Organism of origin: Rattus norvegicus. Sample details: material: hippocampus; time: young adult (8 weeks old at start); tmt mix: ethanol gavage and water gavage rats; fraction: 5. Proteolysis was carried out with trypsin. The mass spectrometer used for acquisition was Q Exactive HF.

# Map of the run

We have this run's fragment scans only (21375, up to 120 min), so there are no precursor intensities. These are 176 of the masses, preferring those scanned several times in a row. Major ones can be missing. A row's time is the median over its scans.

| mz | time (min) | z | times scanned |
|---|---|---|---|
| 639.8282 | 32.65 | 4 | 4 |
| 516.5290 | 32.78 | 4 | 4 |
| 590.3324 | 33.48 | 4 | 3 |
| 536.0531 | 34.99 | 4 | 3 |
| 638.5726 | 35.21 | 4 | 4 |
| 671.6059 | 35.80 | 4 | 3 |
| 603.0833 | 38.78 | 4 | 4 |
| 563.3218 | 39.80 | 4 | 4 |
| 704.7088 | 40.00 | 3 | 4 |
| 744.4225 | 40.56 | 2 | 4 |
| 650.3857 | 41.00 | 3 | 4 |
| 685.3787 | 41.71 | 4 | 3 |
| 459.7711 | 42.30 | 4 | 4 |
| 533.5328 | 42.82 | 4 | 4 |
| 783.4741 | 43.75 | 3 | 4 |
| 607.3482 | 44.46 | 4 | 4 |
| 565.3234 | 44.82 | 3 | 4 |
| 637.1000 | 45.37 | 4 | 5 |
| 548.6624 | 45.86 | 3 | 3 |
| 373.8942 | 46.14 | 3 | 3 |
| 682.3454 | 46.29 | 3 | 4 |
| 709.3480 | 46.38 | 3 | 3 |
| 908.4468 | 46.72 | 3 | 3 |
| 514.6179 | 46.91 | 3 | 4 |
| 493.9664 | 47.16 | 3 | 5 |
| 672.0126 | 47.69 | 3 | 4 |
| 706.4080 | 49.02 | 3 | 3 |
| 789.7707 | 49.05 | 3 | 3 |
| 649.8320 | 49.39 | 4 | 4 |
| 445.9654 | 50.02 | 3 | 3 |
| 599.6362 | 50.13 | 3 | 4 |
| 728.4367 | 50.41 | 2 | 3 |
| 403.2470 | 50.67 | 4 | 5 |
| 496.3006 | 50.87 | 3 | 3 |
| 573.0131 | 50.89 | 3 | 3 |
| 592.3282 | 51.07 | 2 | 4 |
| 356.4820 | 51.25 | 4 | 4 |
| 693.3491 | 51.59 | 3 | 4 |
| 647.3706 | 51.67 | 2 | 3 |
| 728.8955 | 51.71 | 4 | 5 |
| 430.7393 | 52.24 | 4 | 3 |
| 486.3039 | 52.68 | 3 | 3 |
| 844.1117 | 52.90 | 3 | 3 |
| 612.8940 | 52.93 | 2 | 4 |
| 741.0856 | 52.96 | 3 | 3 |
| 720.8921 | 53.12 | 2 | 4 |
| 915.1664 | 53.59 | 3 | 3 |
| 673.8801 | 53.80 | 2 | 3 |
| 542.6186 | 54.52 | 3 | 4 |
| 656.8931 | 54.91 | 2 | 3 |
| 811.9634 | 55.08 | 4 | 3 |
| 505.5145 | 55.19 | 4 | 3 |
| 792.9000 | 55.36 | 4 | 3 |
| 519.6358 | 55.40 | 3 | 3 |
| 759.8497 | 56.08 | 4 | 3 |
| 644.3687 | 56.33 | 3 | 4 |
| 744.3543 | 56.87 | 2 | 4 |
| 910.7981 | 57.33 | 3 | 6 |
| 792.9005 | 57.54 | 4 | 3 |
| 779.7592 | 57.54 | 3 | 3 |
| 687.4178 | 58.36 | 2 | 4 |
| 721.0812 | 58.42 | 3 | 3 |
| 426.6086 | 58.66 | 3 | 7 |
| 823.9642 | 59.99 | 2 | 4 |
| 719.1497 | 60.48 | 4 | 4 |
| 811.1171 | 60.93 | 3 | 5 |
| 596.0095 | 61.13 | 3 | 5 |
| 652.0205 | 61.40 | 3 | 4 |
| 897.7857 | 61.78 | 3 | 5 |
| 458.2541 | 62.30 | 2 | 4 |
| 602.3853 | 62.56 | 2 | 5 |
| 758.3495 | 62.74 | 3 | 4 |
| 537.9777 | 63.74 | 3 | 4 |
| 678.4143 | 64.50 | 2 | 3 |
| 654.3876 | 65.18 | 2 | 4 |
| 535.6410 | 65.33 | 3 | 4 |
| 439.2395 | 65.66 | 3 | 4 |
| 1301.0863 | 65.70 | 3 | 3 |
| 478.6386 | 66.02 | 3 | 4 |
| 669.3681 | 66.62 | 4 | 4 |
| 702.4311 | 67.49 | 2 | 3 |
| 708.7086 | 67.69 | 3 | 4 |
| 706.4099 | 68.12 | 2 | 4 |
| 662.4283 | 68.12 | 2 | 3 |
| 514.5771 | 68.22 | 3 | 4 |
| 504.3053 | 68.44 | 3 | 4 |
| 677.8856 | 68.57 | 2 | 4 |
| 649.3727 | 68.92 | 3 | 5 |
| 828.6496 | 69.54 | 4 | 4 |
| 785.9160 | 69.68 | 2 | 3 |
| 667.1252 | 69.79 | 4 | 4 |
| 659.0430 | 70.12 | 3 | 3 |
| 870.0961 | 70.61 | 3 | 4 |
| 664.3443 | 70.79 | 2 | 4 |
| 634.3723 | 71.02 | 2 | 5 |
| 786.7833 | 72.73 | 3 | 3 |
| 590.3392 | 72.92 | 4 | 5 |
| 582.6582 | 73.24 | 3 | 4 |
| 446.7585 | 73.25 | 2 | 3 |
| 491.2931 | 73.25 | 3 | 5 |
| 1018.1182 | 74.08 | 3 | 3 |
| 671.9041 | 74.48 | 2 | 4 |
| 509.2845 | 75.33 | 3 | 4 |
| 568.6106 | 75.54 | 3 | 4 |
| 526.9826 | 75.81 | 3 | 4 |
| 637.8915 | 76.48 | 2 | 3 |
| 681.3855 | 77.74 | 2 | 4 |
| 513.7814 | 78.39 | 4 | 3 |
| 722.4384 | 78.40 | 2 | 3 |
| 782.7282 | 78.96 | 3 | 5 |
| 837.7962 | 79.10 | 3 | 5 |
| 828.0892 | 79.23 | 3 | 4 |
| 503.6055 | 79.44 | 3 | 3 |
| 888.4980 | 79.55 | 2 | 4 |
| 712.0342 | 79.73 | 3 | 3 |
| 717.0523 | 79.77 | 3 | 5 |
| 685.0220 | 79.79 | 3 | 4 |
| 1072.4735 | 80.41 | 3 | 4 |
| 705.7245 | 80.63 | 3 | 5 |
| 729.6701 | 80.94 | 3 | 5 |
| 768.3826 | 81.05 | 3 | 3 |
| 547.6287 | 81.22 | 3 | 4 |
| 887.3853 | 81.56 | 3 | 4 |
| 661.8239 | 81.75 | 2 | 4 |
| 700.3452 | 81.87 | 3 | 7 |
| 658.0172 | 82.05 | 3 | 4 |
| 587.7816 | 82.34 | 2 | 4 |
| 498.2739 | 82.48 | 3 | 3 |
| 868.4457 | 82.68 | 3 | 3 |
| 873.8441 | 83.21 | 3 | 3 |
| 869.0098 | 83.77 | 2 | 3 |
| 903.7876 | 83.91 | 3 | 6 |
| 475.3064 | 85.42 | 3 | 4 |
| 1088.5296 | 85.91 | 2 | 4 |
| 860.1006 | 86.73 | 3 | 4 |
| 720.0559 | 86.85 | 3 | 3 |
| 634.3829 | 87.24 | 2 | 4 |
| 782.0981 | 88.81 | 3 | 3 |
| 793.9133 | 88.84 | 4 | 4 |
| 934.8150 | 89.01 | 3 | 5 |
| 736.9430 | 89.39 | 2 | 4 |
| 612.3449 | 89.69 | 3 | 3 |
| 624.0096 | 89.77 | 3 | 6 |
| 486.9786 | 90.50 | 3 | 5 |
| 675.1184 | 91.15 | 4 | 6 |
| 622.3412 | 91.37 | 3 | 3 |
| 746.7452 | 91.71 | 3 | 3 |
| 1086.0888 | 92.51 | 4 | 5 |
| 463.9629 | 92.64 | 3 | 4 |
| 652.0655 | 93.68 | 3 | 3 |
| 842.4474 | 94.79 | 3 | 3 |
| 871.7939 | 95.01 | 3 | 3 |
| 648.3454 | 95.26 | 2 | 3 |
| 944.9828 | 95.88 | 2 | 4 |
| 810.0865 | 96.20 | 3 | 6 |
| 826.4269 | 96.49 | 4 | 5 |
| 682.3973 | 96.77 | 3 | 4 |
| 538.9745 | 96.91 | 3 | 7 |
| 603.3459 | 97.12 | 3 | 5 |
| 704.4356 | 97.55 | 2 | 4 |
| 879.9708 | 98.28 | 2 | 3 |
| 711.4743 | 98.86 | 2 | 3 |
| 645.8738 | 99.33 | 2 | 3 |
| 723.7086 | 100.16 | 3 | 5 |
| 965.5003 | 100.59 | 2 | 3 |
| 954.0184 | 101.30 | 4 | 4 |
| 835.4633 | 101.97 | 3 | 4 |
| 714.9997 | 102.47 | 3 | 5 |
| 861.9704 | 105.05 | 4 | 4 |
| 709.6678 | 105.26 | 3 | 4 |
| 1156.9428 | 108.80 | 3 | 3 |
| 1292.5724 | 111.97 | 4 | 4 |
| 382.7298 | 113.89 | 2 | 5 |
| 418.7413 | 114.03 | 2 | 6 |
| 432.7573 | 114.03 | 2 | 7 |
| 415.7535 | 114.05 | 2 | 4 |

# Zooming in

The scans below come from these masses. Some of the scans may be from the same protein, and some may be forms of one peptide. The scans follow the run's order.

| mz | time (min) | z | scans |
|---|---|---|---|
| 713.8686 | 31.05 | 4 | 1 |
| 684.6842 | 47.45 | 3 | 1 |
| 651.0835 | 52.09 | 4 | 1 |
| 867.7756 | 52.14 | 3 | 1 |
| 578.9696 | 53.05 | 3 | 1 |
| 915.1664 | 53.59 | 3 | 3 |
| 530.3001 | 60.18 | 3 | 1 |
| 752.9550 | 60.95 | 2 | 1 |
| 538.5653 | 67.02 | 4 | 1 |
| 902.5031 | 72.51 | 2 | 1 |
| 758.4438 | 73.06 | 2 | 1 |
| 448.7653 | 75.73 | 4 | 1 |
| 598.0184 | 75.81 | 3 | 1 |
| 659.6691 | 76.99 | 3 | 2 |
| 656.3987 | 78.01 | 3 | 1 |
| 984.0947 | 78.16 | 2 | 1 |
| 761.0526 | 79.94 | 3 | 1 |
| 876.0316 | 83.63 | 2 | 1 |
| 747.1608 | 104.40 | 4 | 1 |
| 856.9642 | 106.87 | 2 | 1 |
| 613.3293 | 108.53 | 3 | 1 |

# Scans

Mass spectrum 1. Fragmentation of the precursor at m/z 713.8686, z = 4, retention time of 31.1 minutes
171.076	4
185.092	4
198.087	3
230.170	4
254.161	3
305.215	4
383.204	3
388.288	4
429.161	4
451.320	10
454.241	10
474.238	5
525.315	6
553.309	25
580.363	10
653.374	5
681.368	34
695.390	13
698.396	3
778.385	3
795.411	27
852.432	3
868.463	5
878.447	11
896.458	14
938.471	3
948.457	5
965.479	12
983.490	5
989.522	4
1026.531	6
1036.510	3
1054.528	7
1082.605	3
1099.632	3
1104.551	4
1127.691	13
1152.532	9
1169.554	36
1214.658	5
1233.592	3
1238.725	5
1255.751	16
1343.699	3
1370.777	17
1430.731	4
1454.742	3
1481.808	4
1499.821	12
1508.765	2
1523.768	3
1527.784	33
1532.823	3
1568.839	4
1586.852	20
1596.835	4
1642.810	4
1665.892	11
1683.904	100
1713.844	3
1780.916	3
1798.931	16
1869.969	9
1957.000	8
Fragment matches: y1+ +K(+304.21) (451.32), y2+ +E (580.36), y3+ +D (695.39), y4+ +K(+304.21) (1127.69), y5+ +Q (1255.75), y6+ +D (1370.78), y7+ +E (1499.82), y8+ +S (1586.85), y9+ +P (1683.90), y10+ +D (1798.93), y11+ +A (1869.97), y12+ +S (1957.00), b2+ +RP (254.16), b3+ +E (383.20), b4+ +A (454.24), b5+ +V (553.31), b6+ +Q (681.37), b7+ +N (795.41), b8+ +T (896.46), b9+ +S (983.49), b10+ +A (1054.53), b11+ +D (1169.55), y5-NH3+ (1238.73), y7-H2O+ (1481.81), y8-H2O+ (1568.84), y9-H2O+ (1665.89), y10-H2O+ (1780.92), b7-NH3+ (778.39), b8-H2O+ (878.45), b9-H2O+ (965.48), b10-H2O+ (1036.51), b11-NH3+ (1152.53), a5+ (525.32), a6+ (653.37), a8+ (868.46), a10+ (1026.53), int(PS) (185.09), int(DPSE) (429.16), int(PSEDQK(+304.21)) (989.52), tag ion (305.22)
Candidate sequences:
  RPEAVQNTSADPSEDQK(+304.21)DEK(+304.21) (confident, 99%)
From: cGMP-dependent 3',5'-cyclic phosphodiesterase (Pde2a, Q01062)

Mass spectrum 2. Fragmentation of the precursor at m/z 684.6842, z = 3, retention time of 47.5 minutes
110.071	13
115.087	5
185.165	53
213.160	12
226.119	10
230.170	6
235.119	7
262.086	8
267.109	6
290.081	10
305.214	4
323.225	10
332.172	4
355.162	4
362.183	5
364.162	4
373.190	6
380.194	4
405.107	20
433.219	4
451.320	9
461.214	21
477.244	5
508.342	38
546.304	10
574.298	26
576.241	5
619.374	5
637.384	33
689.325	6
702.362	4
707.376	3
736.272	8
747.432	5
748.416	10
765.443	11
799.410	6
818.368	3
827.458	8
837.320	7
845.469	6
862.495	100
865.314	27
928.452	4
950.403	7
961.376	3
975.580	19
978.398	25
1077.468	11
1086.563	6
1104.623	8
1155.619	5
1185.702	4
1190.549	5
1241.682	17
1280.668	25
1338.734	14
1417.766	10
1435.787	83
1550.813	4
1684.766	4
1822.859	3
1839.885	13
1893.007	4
Fragment matches: y1+ +K(+304.21) (451.32), y2+ +G (508.34), y3+ +E (637.38), y4+ +Q (765.44), y5+ +P (862.50), y6+ +L (975.58), y7+ +E (1104.62), y8+ +H (1241.68), y9+ +P (1338.73), y10+ +P (1435.79), y11+ +D (1550.81), y13+ +C(+57.02)E (1839.89), b2+ +LV (213.16), b3+ +C(+57.02) (373.19), b9+ (1077.47), b10+ +L (1190.55), y3-H2O+ (619.37), y4-H2O+ (747.43), y4-NH3+ (748.42), y5-NH3+ (845.47), y10-H2O+ (1417.77), y13-NH3+ (1822.86), a2+ (185.17), int(PQ) (226.12), int(PH) (235.12), int(C(+57.02)E-CO) (262.09), int(HE) (267.11), int(C(+57.02)E) (290.08), int(PPH) (332.17), int(PQE) (355.16), int(HEL-H2O) (362.18), int(PHE) (364.16), int(HEL) (380.19), int(C(+57.02)ED) (405.11), int(PPHE) (461.21), int(PHEL) (477.24), int(PPHEL) (574.30), imm(H) (110.07), tag ion (305.21)
Candidate sequences:
  LVC(+57.02)EDPPHELPQEGK(+304.21) (confident, 99%)
From: cGMP-dependent 3',5'-cyclic phosphodiesterase (Pde2a, Q01062)

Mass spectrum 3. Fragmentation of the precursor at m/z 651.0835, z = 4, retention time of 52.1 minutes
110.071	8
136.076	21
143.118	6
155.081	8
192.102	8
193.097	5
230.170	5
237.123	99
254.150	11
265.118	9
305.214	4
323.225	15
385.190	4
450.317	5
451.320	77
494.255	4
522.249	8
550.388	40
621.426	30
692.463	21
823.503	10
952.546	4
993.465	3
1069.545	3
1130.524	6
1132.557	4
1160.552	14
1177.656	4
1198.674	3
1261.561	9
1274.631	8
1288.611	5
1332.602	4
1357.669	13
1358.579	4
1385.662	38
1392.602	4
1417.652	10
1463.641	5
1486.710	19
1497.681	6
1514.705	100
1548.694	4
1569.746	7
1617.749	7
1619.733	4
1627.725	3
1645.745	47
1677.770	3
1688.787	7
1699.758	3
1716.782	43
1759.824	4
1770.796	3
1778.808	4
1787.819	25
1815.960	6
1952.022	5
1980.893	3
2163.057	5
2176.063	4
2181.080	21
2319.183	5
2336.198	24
Fragment matches: y1+ +K(+304.21) (451.32), y2+ +V (550.39), y3+ +A (621.43), y4+ +A (692.46), y5+ +M (823.50), y6+ +E (952.55), y8+ +PQ (1177.66), b13+ (1778.81), b15+ +MA (1980.89), int(PGV) (254.15), int(PGVM) (385.19), int(PGVMH) (522.25), imm(H) (110.07), imm(Y) (136.08), tag ion (305.21)
Candidate sequences:
  (+304.21)-TYPGVMHSSC(+57.02)PQEMAAVK(+304.21) (probable, 90%)
From: Acyl-protein thioesterase 2 (Lypla2, Q9QYL8)

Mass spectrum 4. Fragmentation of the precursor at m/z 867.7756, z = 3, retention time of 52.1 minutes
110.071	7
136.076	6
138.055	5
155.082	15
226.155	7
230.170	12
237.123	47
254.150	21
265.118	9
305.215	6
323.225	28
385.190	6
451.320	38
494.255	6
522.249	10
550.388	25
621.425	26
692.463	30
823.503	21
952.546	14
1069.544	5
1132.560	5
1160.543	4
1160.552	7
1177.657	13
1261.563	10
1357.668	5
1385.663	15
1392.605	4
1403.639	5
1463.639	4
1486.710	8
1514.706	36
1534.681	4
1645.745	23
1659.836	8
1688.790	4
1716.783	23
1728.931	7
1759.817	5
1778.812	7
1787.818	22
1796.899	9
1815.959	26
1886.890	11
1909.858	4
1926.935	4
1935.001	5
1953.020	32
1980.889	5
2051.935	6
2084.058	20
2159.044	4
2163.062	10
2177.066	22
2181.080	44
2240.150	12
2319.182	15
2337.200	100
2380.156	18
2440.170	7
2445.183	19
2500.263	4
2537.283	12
Same neutral mass as scan 3, in a different charge state and at about the same time. Recurring here: scan 3's b15+, y1+, y2+, y3+, y4+, y5+, y6+ and y8+.
Fragment matches: y1+ +K(+304.21) (451.32), y2+ +V (550.39), y3+ +A (621.43), y4+ +A (692.46), y5+ +M (823.50), y6+ +E (952.55), y8+ +PQ (1177.66), b13+ (1778.81), b14+ +M (1909.86), b15+ +A (1980.89), b16+ +A (2051.94), int(PGV) (254.15), int(PGVM) (385.19), int(PGVMH) (522.25), imm(H) (110.07), imm(Y) (136.08), tag ion (305.22)
Candidate sequences:
  (+304.21)-TYPGVMHSSC(+57.02)PQEMAAVK(+304.21) (probable, 90%)
From: Acyl-protein thioesterase 2 (Lypla2, Q9QYL8)

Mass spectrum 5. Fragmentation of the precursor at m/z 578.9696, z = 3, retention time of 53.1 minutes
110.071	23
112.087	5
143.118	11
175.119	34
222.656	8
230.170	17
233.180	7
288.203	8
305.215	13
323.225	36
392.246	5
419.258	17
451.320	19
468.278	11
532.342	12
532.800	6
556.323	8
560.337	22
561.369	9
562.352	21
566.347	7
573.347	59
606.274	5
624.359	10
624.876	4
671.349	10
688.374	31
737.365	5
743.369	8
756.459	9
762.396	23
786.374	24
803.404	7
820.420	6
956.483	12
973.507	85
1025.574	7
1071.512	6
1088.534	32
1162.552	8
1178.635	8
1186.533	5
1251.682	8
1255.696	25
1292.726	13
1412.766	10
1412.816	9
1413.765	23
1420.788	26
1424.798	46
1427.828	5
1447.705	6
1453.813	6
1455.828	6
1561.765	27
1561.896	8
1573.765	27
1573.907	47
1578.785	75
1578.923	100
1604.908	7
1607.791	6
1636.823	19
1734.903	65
Fragment matches: y1+ +R (175.12), y2+ +L (288.20), y3++ +R (222.66), y4+ +E (573.35), y5+ +D (688.37), y6+ +D (803.40), y8+ +GI (973.51), y9+ +D (1088.53), b1+ +(+304.21)-N (419.26), b2+ +L (532.34), b4+ +DD (762.40), b8+ (1162.55), b10+ +ER (1447.71), y4-NH3+ (556.32), y5-NH3+ (671.35), y6-NH3+ (786.37), y8-NH3+ (956.48), y9-NH3+ (1071.51), y10-NH3+ (1186.53), parent+ (1734.90), imm(R-NH3) (112.09), tag ion (305.22)
Candidate sequences:
  (+304.21)-NLDDGIDDERLR (confident, 99%)
From: Polyadenylate-binding protein 1 (Pabpc1, Q9EPH8)

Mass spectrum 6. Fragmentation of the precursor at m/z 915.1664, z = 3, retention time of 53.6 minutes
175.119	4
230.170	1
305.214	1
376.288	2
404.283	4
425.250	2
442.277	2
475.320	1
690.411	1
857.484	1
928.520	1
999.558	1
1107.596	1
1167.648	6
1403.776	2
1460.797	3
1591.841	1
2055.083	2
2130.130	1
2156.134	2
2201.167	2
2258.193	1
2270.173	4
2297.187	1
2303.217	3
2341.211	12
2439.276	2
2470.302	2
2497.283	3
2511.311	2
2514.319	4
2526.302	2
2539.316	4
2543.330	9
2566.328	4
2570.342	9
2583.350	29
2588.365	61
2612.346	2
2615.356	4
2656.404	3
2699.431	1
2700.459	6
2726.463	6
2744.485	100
Fragment matches: -
Candidate sequences: none found

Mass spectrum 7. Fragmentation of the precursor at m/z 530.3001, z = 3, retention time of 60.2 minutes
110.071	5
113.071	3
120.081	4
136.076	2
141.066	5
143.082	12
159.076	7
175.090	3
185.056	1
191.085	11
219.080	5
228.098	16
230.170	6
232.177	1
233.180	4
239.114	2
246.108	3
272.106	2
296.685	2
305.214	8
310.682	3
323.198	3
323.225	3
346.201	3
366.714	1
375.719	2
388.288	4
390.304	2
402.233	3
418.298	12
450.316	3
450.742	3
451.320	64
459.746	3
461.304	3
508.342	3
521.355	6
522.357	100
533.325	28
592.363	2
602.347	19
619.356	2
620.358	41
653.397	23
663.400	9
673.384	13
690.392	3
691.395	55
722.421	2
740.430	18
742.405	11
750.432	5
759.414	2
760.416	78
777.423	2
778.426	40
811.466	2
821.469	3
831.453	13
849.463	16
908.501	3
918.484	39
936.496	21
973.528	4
Fragment matches: y1+ +K(+304.21) (451.32), y2+ +A (522.36), y3+ +M (653.40), y4+ +S (740.43), y5+ +A (811.47), b1+ +(+304.21)-L (418.30), b2+ +D (533.33), b3+ +S (620.36), b4+ +A (691.40), b5+ +S (778.43), b6+ +A (849.46), b7+ +S (936.50), y4-H2O+ (722.42), b3-H2O+ (602.35), b4-H2O+ (673.38), b5-H2O+ (760.42), b6-H2O+ (831.45), b7-H2O+ (918.48), a1+ (390.30), a3+ (592.36), a4+ (663.40), a5+ (750.43), a6+ (821.47), a7+ (908.50), int(SA-H2O) (141.07), int(SA) (159.08), int(SM-CO) (191.09), int(SM) (219.08), int(SAS-H2O) (228.10), int(SAS) (246.11), tag ion (305.21)
Candidate sequences:
  (+304.21)-LDSASASMAK(+304.21) (confident, 99%)
From: Long-chain specific acyl-CoA dehydrogenase, mitochondrial (Acadl, P15650)

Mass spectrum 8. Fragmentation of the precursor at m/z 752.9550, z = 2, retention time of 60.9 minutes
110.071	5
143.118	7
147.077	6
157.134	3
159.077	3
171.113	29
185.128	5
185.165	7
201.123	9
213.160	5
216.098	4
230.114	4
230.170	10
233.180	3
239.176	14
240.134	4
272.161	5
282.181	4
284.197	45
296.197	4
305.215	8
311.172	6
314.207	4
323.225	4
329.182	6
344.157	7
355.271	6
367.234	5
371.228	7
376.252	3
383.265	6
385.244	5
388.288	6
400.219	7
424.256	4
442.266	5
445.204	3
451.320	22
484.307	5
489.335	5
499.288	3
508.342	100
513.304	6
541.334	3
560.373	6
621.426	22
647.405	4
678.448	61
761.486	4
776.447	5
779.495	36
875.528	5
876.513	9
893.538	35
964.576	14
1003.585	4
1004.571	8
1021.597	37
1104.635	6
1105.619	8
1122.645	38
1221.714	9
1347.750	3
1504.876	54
Fragment matches: y1+ +K(+304.21) (451.32), y2+ +G (508.34), y3+ +I (621.43), y4+ +G (678.45), y5+ +T (779.50), y6+ +N (893.54), y7+ +A (964.58), y8+ +G (1021.60), y9+ +T (1122.65), y10+ +V (1221.71), b2+ +VA (171.11), b3+ +I (284.20), b4+ +V (383.27), b6+ +TG (541.33), y5-H2O+ (761.49), y6-H2O+ (875.53), y6-NH3+ (876.51), y8-H2O+ (1003.59), y8-NH3+ (1004.57), y9-H2O+ (1104.64), y9-NH3+ (1105.62), a2+ (143.12), a4+ (355.27), int(AI-CO) (157.13), int(TG) (159.08), int(AI) (185.13), int(IV-CO) (185.17), int(VT) (201.12), int(IV) (213.16), int(NT) (216.10), int(TGA) (230.11), int(TGI) (272.16), int(IVT-H2O) (296.20), int(IVT) (314.21), int(VTGA) (329.18), int(TGAN) (344.16), int(IVTG) (371.23), int(AIVT) (385.24), tag ion (305.22)
Candidate sequences:
  VAIVTGANTGIGK(+304.21) (confident, 99%)
From: NADP-retinol dehydrogenase (Rdh11, Q6TUD3)

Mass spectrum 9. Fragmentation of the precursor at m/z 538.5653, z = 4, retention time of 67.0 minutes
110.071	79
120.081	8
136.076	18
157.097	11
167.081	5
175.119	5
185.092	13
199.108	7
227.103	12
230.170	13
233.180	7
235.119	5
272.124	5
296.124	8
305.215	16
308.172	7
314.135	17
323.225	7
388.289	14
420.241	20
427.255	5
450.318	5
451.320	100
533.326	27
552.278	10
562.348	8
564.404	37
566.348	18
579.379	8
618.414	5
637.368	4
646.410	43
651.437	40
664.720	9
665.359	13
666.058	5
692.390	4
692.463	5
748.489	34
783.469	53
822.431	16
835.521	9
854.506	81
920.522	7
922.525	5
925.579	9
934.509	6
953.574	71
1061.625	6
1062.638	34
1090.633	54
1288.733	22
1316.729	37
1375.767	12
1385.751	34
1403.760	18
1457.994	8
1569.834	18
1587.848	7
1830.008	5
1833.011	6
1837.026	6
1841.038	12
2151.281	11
Fragment matches: y1+ +K(+304.21) (451.32), y2+ +L (564.40), y3+ +S (651.44), y4+ +P (748.49), y5+ +S (835.52), y7+ +PE (1061.63), b1+ +(+304.21)-D (420.24), b2+ +L (533.33), b3+ +L (646.41), b4+ +H (783.47), b5+ +A (854.51), b6+ +V (953.57), b7+ +H (1090.63), b9+ +PE (1316.73), b10+ +S (1403.76), b12+ +PS (1587.85), b10-H2O+ (1385.75), b12-H2O+ (1569.83), a3+ (618.41), a6+ (925.58), a7+ (1062.64), a9+ (1288.73), a10+ (1375.77), int(SP-CO) (157.10), int(SP-H2O) (167.08), int(SP) (185.09), int(PE-CO) (199.11), int(PE) (227.10), int(HP) (235.12), int(SPS) (272.12), int(PES-H2O) (296.12), int(HAV) (308.17), int(PES) (314.14), imm(H) (110.07), tag ion (305.22)
Candidate sequences:
  (+304.21)-DLLHAVHPESPSLK(+304.21) (confident, 99%)
From: Phosphatidylinositol-3,5-bisphosphate 3-phosphatase MTMR6 (Mtmr6, A0A0G2JXT6)

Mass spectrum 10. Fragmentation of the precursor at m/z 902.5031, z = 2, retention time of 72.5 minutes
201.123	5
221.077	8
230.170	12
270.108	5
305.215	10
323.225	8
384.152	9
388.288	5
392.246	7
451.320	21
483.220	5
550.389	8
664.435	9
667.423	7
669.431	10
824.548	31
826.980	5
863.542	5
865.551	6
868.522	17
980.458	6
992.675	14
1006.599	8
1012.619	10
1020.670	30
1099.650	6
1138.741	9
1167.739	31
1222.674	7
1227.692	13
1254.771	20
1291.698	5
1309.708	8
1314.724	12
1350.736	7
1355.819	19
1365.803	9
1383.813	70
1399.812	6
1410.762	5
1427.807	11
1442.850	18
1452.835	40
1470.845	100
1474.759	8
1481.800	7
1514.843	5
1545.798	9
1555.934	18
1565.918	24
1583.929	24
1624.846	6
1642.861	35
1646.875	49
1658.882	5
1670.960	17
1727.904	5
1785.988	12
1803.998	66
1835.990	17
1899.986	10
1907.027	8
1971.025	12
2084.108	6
Fragment matches: y2+ +SD (221.08), y9+ (980.46), b1+ +(+304.21)-S (392.25), b2+ +K(+304.21) (824.55), b4+ +PV (1020.67), b5+ +F (1167.74), b6+ +S (1254.77), b7+ +E (1383.81), b8+ +S (1470.85), b9+ +L (1583.93), b10+ +S (1670.96), b7-H2O+ (1365.80), b8-H2O+ (1452.84), b9-H2O+ (1565.92), b10-H2O++ (826.98), a4+ (992.68), a7+ (1355.82), a8+ (1442.85), a9+ (1555.93), parent+ (1804.00), int(SL) (201.12), tag ion (305.22)
Candidate sequences:
  (+304.21)-SK(+304.21)PVFSESLSD (confident, 99%)
From: Mitochondrial import inner membrane translocase subunit Tim8 A (Timm8a, Q9WVA1)

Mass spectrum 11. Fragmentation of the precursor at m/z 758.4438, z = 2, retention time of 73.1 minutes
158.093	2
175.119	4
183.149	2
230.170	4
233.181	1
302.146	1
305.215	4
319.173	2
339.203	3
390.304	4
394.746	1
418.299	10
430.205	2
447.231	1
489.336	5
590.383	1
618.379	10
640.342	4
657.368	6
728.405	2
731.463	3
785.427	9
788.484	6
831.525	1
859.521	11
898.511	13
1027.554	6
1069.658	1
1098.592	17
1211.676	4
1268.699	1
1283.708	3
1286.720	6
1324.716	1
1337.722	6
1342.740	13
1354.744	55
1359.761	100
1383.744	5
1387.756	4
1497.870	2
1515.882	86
Fragment matches: y1+ +R (175.12), y3+ +GS (319.17), y4+ +Q (447.23), y6+ +PI (657.37), y7+ +A (728.41), y8+ +G (785.43), y9+ +I (898.51), y10+ +E (1027.55), y11+ +A (1098.59), b1+ +(+304.21)-L (418.30), b2+ +A (489.34), b3+ +E (618.38), b4+ +I (731.46), b5+ +G (788.48), b6+ +A (859.52), b8+ +PI (1069.66), y1-NH3+ (158.09), y3-NH3+ (302.15), y4-NH3+ (430.21), y6-NH3+ (640.34), a1+ (390.30), a3+ (590.38), a6+ (831.53), parent+ (1515.88), int(PIQ) (339.20), tag ion (305.22)
Candidate sequences:
  (+304.21)-LAEIGAPIQGSR (confident, 99%)
From: Splicing factor 3b, subunit 2 (Predicted), isoform CRA_a (Sf3b2, A6HZ38)

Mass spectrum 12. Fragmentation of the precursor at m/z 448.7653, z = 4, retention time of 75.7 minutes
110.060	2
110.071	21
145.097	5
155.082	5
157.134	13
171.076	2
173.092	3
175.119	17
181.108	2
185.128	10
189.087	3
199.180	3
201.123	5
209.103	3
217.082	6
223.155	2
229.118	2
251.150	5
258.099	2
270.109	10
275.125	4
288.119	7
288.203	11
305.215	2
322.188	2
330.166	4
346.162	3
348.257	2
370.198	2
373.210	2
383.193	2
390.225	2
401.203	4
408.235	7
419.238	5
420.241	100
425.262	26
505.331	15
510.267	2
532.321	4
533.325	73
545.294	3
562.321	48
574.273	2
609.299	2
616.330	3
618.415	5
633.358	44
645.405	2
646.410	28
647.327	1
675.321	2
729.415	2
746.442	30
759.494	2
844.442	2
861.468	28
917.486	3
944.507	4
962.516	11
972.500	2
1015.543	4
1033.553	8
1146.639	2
Fragment matches: y1+ +R (175.12), y2+ +L (288.20), y3+ +H (425.26), y4+ +H (562.32), y5+ +A (633.36), y6+ +L (746.44), y7+ +D (861.47), y8+ +T (962.52), y9+ +A (1033.55), y10+ +L (1146.64), b1+ +(+304.21)-D (420.24), b2+ +I (533.33), b3+ +I (646.41), b4+ +L (759.49), y3-NH3+ (408.24), y4-NH3+ (545.29), y5-NH3+ (616.33), y6-NH3+ (729.42), y7-NH3+ (844.44), y8-H2O+ (944.51), y9-H2O+ (1015.54), a2+ (505.33), a3+ (618.42), int(AT-CO) (145.10), int(AT-H2O) (155.08), int(LA-CO) (157.13), int(AT) (173.09), int(AH-CO) (181.11), int(LA) (185.13), int(TD-CO) (189.09), int(DL-CO) (201.12), int(AH) (209.10), int(TD) (217.08), int(HL-CO) (223.16), int(DL) (229.12), int(HL) (251.15), int(ATD-H2O) (270.11), int(HH) (275.13), int(ATD) (288.12), int(LAH) (322.19), int(TDL) (330.17), int(AHH) (346.16), int(LATD) (401.20), imm(H) (110.07), tag ion (305.22)
Candidate sequences:
  (+304.21)-DIILATDLAHHLR (confident, 99%)
From: cGMP-dependent 3',5'-cyclic phosphodiesterase (Pde2a, Q01062)

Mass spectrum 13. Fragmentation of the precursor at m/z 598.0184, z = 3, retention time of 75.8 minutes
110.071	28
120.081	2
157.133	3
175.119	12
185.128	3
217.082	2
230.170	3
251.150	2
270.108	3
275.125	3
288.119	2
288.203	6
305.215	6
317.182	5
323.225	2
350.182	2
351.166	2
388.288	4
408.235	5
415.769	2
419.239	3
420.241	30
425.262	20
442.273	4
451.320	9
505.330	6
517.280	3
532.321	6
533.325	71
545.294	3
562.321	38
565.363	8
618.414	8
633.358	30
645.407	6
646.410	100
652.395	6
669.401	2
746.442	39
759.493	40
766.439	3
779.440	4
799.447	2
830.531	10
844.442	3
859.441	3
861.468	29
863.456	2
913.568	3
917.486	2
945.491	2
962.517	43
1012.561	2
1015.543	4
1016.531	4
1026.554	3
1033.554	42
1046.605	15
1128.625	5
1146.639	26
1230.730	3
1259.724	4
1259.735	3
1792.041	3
The same neutral mass as scan 12, at another charge and at about the same time. Shared peaks include that scan's y3+, y4+, y5+, y6+, y7+, y8+, y9+ and y10+.
Fragment matches: y1+ +R (175.12), y2+ +L (288.20), y3+ +H (425.26), y4+ +H (562.32), y5+ +A (633.36), y5++ (317.18), y6+ +L (746.44), y7+ +D (861.47), y8+ +T (962.52), y9+ +A (1033.55), y9++ (517.28), y10+ +L (1146.64), y11+ +I (1259.72), b1+ +(+304.21)-D (420.24), b2+ +I (533.33), b3+ +I (646.41), b4+ +L (759.49), b5+ +A (830.53), b7+ +TD (1046.61), b9+ +LA (1230.73), y3-NH3+ (408.24), y4-NH3+ (545.29), y7-NH3+ (844.44), y8-NH3+ (945.49), y9-H2O+ (1015.54), y9-NH3+ (1016.53), y10-H2O+ (1128.63), b6-H2O+ (913.57), a2+ (505.33), a3+ (618.41), parent+ (1792.04), int(LA-CO) (157.13), int(LA) (185.13), int(TD) (217.08), int(HL) (251.15), int(ATD-H2O) (270.11), int(HH) (275.13), int(ATD) (288.12), imm(H) (110.07), tag ion (305.22)
Candidate sequences:
  (+304.21)-DIILATDLAHHLR (confident, 99%)
From: cGMP-dependent 3',5'-cyclic phosphodiesterase (Pde2a, Q01062)

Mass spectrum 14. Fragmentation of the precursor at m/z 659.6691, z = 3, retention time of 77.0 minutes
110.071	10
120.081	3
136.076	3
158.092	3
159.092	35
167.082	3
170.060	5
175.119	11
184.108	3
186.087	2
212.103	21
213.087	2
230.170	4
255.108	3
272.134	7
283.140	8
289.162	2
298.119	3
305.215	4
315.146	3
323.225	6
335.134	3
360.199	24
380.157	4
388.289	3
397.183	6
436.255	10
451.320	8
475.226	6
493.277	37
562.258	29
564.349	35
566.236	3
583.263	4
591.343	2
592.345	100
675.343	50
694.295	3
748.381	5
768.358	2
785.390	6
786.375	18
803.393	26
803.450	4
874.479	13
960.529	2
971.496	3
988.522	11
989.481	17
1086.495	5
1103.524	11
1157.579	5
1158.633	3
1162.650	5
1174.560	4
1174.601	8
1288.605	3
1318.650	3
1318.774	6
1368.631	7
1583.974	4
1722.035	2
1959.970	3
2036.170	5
Fragment matches: y1+ +R (175.12), y2+ +N (289.16), y3+ +A (360.20), y4+ +D (475.23), y5+ +S (562.26), y6+ +L (675.34), y7+ +Q (803.39), y8+ +W (989.48), y9+ +N (1103.52), y10+ +A (1174.56), y11+ +N (1288.61), b1+ +(+304.21)-M (436.26), b2+ +G (493.28), b3+ +V (592.35), b6+ +PNA (874.48), b7+ +N (988.52), b8+ +W (1174.60), y1-NH3+ (158.09), y2-NH3+ (272.13), y7-H2O+ (785.39), y7-NH3+ (786.38), y9-NH3+ (1086.50), y12-NH3+ (1368.63), b7-NH3+ (971.50), b8-NH3+ (1157.58), a3+ (564.35), a7+ (960.53), int(PN-CO) (184.11), int(NA) (186.09), int(PN) (212.10), int(PNA) (283.14), int(WQ) (315.15), int(PNAN) (397.18), int(PNANW) (583.26), imm(W) (159.09), tag ion (305.22)
Candidate sequences:
  (+304.21)-MGVPNANWQLSDANR (confident, 99%)
From: Phosphatidylinositol-3,5-bisphosphate 3-phosphatase MTMR6 (Mtmr6, A0A0G2JXT6)

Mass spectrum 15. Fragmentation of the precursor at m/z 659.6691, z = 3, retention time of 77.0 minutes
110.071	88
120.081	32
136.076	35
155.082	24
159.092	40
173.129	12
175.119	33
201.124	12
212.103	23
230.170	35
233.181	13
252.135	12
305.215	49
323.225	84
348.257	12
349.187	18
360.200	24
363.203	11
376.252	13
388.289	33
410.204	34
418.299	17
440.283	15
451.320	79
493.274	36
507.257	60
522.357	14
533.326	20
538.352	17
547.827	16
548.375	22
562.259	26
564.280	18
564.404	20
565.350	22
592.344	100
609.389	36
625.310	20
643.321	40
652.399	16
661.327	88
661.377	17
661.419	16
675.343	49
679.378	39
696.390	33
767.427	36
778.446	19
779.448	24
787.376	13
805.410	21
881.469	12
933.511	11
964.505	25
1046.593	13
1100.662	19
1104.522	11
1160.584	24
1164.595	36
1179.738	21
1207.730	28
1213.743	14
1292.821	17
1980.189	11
The same precursor as scan 14 and at about the same time. Shared peaks include scan 14's b2+, b3+, y1+, y3+, y5+ and y6+.
Fragment matches: y1+ +R (175.12), y3+ +AN (360.20), y5+ +SD (562.26), y6+ +L (675.34), b2+ +(+304.21)-MG (493.27), b3+ +V (592.34), imm(W) (159.09), tag ion (305.22)
Candidate sequences:
  (+304.21)-MGVPNANWQLSDANR (probable, 90%)
From: Phosphatidylinositol-3,5-bisphosphate 3-phosphatase MTMR6 (Mtmr6, A0A0G2JXT6)

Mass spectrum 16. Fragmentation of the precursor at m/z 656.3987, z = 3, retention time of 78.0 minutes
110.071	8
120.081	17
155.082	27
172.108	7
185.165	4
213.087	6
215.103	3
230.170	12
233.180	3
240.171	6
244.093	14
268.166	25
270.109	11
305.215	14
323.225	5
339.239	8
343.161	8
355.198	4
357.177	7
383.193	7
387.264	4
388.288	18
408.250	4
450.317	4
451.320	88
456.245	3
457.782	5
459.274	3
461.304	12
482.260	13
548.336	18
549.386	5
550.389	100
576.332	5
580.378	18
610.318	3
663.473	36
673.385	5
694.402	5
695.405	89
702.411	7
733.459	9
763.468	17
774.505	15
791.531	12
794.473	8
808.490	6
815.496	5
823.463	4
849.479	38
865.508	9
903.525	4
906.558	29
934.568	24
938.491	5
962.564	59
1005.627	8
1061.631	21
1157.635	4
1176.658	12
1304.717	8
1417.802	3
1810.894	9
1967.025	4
Fragment matches: y1+ +K(+304.21) (451.32), y2+ +V (550.39), y3+ +L (663.47), y4+ +Q (791.53), y5+ +D (906.56), y6+ +V (1005.63), b2+ +FK(+304.21) (580.38), b3+ +D (695.41), b5+ +PG (849.48), b6+ +L (962.56), b7+ +V (1061.63), b8+ +D (1176.66), b9+ +Q (1304.72), b10+ +L (1417.80), y4-NH3+ (774.51), a6+ (934.57), int(PG) (155.08), int(DP) (213.09), int(VD) (215.10), int(DQ) (244.09), int(PGL) (268.17), int(DPG) (270.11), int(VDQ) (343.16), int(DQL) (357.18), int(DPGL) (383.19), int(LVDQ) (456.25), int(PGLVD) (482.26), int(K(+304.21)D) (548.34), int(PGLVDQ) (610.32), int(K(+304.21)DPG) (702.41), imm(F) (120.08), tag ion (305.22)
Candidate sequences:
  FK(+304.21)DPGLVDQLVK(+304.21) (confident, 99%)
From: Serine--tRNA ligase, cytoplasmic (Sars1, Q6P799)

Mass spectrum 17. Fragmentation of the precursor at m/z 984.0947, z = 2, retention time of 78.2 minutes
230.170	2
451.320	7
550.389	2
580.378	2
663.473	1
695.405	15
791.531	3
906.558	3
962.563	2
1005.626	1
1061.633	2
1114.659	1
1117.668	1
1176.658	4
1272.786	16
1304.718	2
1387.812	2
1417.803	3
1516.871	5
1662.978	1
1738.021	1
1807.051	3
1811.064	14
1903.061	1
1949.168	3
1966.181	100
Same neutral mass as scan 16, at another charge and at about the same time. Recurring here: that scan's b9+, b10+, y1+, y2+, y3+, y4+, y5+ and y6+.
Fragment matches: y1+ +K(+304.21) (451.32), y2+ +V (550.39), y3+ +L (663.47), y4+ +Q (791.53), y5+ +D (906.56), y6+ +V (1005.63), y9+ +PGL (1272.79), y10+ +D (1387.81), b2+ +FK(+304.21) (580.38), b3+ +D (695.41), b6+ +PGL (962.56), b7+ +V (1061.63), b8+ +D (1176.66), b9+ +Q (1304.72), b10+ +L (1417.80), b11+ +V (1516.87)
Candidate sequences:
  FK(+304.21)DPGLVDQLVK(+304.21) (confident, 99%)
From: Serine--tRNA ligase, cytoplasmic (Sars1, Q6P799)

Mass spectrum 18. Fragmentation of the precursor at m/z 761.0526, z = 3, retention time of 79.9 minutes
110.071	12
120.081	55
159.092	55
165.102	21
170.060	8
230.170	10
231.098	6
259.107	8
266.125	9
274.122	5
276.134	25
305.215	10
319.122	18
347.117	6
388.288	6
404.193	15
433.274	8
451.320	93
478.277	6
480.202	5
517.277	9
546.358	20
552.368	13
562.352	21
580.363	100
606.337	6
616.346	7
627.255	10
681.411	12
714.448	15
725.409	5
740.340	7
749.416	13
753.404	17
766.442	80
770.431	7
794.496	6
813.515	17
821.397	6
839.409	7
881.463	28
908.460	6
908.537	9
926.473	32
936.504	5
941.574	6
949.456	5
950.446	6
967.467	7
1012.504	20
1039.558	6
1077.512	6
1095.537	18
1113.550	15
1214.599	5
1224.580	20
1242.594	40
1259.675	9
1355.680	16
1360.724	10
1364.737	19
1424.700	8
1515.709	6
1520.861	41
Fragment matches: y1+ +K(+304.21) (451.32), y2+ +E (580.36), y3+ +W (766.44), y4+ +C(+57.02) (926.47), y5+ +L (1039.56), b2+ +FQ (276.13), b3+ +Q (404.19), b4+ +L (517.28), b5+ +V (616.35), b6+ +H (753.40), b7+ +Q (881.46), b8+ +M (1012.50), b9+ +T (1113.55), b10+ +E (1242.59), b11+ +L (1355.68), b12+ +C(+57.02) (1515.71), y2-H2O+ (562.35), y3-NH3+ (749.42), y4-H2O+ (908.46), b2-NH3+ (259.11), b9-H2O+ (1095.54), b10-H2O+ (1224.58), a6+ (725.41), a10+ (1214.60), int(TE) (231.10), int(HQ) (266.13), int(LC(+57.02)) (274.12), int(C(+57.02)W-CO) (319.12), int(C(+57.02)W) (347.12), int(QLVH) (478.28), imm(H) (110.07), imm(F) (120.08), imm(W) (159.09), tag ion (305.22)
Candidate sequences:
  FQQLVHQMTELC(+57.02)WEK(+304.21) (confident, 99%)
From: Mitochondrial import inner membrane translocase subunit Tim8 A (Timm8a, Q9WVA1)

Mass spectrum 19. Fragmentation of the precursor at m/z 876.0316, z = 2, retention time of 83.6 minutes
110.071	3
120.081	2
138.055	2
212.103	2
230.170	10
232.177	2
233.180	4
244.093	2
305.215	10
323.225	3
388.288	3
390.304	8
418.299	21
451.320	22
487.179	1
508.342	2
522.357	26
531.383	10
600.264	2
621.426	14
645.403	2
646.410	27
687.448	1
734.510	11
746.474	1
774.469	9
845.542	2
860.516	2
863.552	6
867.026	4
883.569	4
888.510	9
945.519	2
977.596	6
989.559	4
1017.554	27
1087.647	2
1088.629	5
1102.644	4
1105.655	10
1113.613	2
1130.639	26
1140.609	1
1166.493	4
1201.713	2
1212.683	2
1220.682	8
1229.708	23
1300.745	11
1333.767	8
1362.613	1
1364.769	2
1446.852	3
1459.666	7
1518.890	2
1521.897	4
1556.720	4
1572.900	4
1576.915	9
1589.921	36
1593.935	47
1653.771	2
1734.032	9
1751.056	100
Fragment matches: y1+ +K(+304.21) (451.32), y2+ +A (522.36), y3+ +V (621.43), y4+ +L (734.51), y5+ +E (863.55), y6+ +N (977.60), y7+ +Q (1105.66), y8+ +D (1220.68), y9+ +L (1333.77), b1+ +(+304.21)-L (418.30), b2+ +L (531.38), b3+ +D (646.41), b4+ +Q (774.47), b5+ +N (888.51), b6+ +E (1017.55), b7+ +L (1130.64), b8+ +V (1229.71), b9+ +A (1300.75), y5-H2O+ (845.54), y7-H2O+ (1087.65), y7-NH3+ (1088.63), b7-NH3+ (1113.61), b8-NH3+ (1212.68), a1+ (390.30), a4+ (746.47), a5+ (860.52), a6+ (989.56), a7+ (1102.64), a8+ (1201.71), parent-H2O++ (867.03), parent+ (1751.06), int(DQ) (244.09), int(DQNE) (487.18), tag ion (305.22)
Candidate sequences:
  (+304.21)-LLDQNELVAK(+304.21) (confident, 99%)
From: cGMP-dependent 3',5'-cyclic phosphodiesterase (Pde2a, Q01062)

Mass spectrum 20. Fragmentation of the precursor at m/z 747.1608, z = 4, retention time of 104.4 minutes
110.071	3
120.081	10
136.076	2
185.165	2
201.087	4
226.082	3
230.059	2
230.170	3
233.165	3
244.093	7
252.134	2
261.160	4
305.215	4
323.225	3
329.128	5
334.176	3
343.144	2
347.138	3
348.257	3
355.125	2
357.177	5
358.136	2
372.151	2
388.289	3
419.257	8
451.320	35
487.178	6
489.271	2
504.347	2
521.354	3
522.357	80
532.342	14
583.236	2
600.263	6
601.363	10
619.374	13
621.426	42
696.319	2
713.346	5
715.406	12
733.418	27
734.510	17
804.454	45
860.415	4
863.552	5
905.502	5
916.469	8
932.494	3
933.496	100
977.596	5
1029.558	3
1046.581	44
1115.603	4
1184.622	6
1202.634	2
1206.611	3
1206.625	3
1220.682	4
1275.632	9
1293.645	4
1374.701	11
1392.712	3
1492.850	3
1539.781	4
Against scan 19, the neutral mass is about 1234.57 Da heavier. Recurring here: that scan's y1+, y2+, y3+, y4+, y5+, y6+ and y8+.
Fragment matches: y1+ +K(+304.21) (451.32), y2+ +A (522.36), y3+ +V (621.43), y4+ +L (734.51), y5+ +E (863.55), y6+ +N (977.60), y8+ +DQ (1220.68), b1+ +(+304.21)-N (419.26), b2+ +L (532.34), b3+ +S (619.37), b4+ +N (733.42), b5+ +A (804.45), b6+ +E (933.50), b7+ +I (1046.58), b8+ +C(+57.02) (1206.61), b9+ +S (1293.65), b10+ +V (1392.71), b11+ +F (1539.78), b3-H2O+ (601.36), b4-H2O+ (715.41), b6-NH3+ (916.47), b7-NH3+ (1029.56), b9-H2O+ (1275.63), b10-H2O+ (1374.70), a2+ (504.35), a6+ (905.50), int(AE) (201.09), int(FL-CO) (233.17), int(DQ) (244.09), int(FL) (261.16), int(C(+57.02)SV-H2O) (329.13), int(SVF) (334.18), int(C(+57.02)SV) (347.14), int(LDQ) (357.18), int(DQN) (358.14), int(QNE) (372.15), int(DQNE) (487.18), int(FLLD) (489.27), imm(F) (120.08), tag ion (305.22)
Candidate sequences:
  (+304.21)-NLSNAEIC(+57.02)SVFLLDQNELVAK(+304.21) (confident, 99%)
From: cGMP-dependent 3',5'-cyclic phosphodiesterase (Pde2a, Q01062)

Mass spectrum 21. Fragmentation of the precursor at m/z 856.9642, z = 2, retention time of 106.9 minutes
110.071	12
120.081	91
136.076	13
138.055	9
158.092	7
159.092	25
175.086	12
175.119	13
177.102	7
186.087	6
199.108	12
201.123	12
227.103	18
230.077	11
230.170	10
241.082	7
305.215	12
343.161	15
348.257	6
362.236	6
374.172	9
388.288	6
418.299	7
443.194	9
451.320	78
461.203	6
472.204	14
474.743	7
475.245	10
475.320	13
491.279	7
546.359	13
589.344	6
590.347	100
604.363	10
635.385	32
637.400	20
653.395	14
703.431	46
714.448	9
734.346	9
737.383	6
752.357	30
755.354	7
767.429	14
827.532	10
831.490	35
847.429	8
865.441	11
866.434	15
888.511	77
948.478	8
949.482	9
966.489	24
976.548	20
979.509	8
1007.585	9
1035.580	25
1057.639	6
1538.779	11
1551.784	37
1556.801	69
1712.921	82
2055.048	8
Fragment matches: y1+ +R (175.12), y8+ (976.55), b4+ (737.38), b6+ +EL (979.51), y1-NH3+ (158.09), parent+ (1712.92), imm(F) (120.08), tag ion (305.22)
Candidate sequences:
  (+304.21)-SMVDELFAEIVR (probable, 90%)
From: Ras-related protein Rap-2 (Rap2c, A6JMT3)

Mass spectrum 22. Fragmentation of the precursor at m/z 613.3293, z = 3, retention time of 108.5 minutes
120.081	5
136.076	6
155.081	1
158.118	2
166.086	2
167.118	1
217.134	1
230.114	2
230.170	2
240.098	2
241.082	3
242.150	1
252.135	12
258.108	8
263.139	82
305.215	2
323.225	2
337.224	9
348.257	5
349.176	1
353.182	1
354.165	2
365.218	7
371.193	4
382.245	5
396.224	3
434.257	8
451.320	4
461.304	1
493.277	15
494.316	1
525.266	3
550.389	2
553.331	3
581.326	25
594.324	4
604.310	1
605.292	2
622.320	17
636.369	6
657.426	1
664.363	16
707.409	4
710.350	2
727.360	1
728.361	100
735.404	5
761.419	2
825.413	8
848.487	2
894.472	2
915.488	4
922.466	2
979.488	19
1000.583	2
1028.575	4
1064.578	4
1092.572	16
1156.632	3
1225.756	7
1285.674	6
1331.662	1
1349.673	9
Fragment matches: y1+ +F (166.09), y2+ +P (263.14), b1+ +(+304.21)-E (434.26), b2+ +F (581.33), b3+ +M(+15.99) (728.36), b4+ +P (825.41), b5+ +P (922.47), b6+ +G (979.49), b7+ +L (1092.57), b9+ +QE (1349.67), b3-CH4SO+ (664.36), b3-H2O+ (710.35), b4-CH4SO+ (761.42), b6-CH4SO+ (915.49), b7-CH4SO+ (1028.58), b8-CH4SO+ (1156.63), b9-CH4SO+ (1285.67), b9-H2O+ (1331.66), a2+ (553.33), a5+ (894.47), a7+ (1064.58), int(PG) (155.08), int(QE-CO) (230.11), int(QE-H2O) (240.10), int(LQ) (242.15), int(PPG) (252.14), int(QE) (258.11), int(LQE-H2O) (353.18), int(PPGL) (365.22), int(LQE) (371.19), int(PGLQ) (396.22), int(PPGLQ) (493.28), int(PGLQE) (525.27), int(PPGLQE) (622.32), imm(F) (120.08), tag ion (305.22)
Candidate sequences:
  (+304.21)-EFM(+15.99)PPGLQELIPF (confident, 99%)
From: Serine--tRNA ligase, cytoplasmic (Sars1, Q6P799)

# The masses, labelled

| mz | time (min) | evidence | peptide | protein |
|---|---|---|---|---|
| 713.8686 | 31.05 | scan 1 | RPEAVQNTSADPSEDQK(+304.21)DEK(+304.21) | Pde2a |
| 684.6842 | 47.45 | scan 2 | LVC(+57.02)EDPPHELPQEGK(+304.21) | Pde2a |
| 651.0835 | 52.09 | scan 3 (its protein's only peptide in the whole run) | (+304.21)-TYPGVMHSSC(+57.02)PQEMAAVK(+304.21) | Lypla2 (rests on one peptide) |
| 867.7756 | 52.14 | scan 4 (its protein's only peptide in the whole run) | (+304.21)-TYPGVMHSSC(+57.02)PQEMAAVK(+304.21) | Lypla2 (rests on one peptide) |
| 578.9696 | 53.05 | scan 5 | (+304.21)-NLDDGIDDERLR | Pabpc1 |
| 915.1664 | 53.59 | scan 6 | unlabelled | - |
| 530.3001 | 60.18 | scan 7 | (+304.21)-LDSASASMAK(+304.21) | Acadl |
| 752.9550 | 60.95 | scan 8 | VAIVTGANTGIGK(+304.21) | Rdh11 |
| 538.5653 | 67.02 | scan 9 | (+304.21)-DLLHAVHPESPSLK(+304.21) | Mtmr6 |
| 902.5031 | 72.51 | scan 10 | (+304.21)-SK(+304.21)PVFSESLSD | Timm8a |
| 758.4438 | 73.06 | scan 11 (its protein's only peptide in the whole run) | (+304.21)-LAEIGAPIQGSR | Sf3b2 (rests on one peptide) |
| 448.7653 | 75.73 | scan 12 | (+304.21)-DIILATDLAHHLR | Pde2a |
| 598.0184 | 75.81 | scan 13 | (+304.21)-DIILATDLAHHLR | Pde2a |
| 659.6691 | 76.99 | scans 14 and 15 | (+304.21)-MGVPNANWQLSDANR | Mtmr6 |
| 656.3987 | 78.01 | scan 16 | FK(+304.21)DPGLVDQLVK(+304.21) | Sars1 |
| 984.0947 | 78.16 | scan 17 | FK(+304.21)DPGLVDQLVK(+304.21) | Sars1 |
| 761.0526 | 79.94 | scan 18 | FQQLVHQMTELC(+57.02)WEK(+304.21) | Timm8a |
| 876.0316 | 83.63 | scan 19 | (+304.21)-LLDQNELVAK(+304.21) | Pde2a |
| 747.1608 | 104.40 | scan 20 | (+304.21)-NLSNAEIC(+57.02)SVFLLDQNELVAK(+304.21) | Pde2a |
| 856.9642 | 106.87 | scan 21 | (+304.21)-SMVDELFAEIVR | Rap2c |
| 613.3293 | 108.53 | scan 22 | (+304.21)-EFM(+15.99)PPGLQELIPF | Sars1 |

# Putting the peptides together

- Scans 1, 2, 12, 13, 19 and 20: 5 peptides of cGMP-dependent 3',5'-cyclic phosphodiesterase (Pde2a, Q01062). These scans cover residues 83-97, 189-208, 411-431 and 751-763 of its 928 residues.
- Scans 9, 14 and 15: 2 peptides of Phosphatidylinositol-3,5-bisphosphate 3-phosphatase MTMR6 (Mtmr6, A0A0G2JXT6). These scans cover residues 137-151 and 586-599 of its 655 residues.
- Scans 10 and 18: 2 peptides of Mitochondrial import inner membrane translocase subunit Tim8 A (Timm8a, Q9WVA1). These scans cover residues 32-46 and 87-97 of its 97 residues.
- Scans 16, 17 and 22: 2 peptides of Serine--tRNA ligase, cytoplasmic (Sars1, Q6P799). These scans cover residues 27-38 and 458-470 of its 512 residues.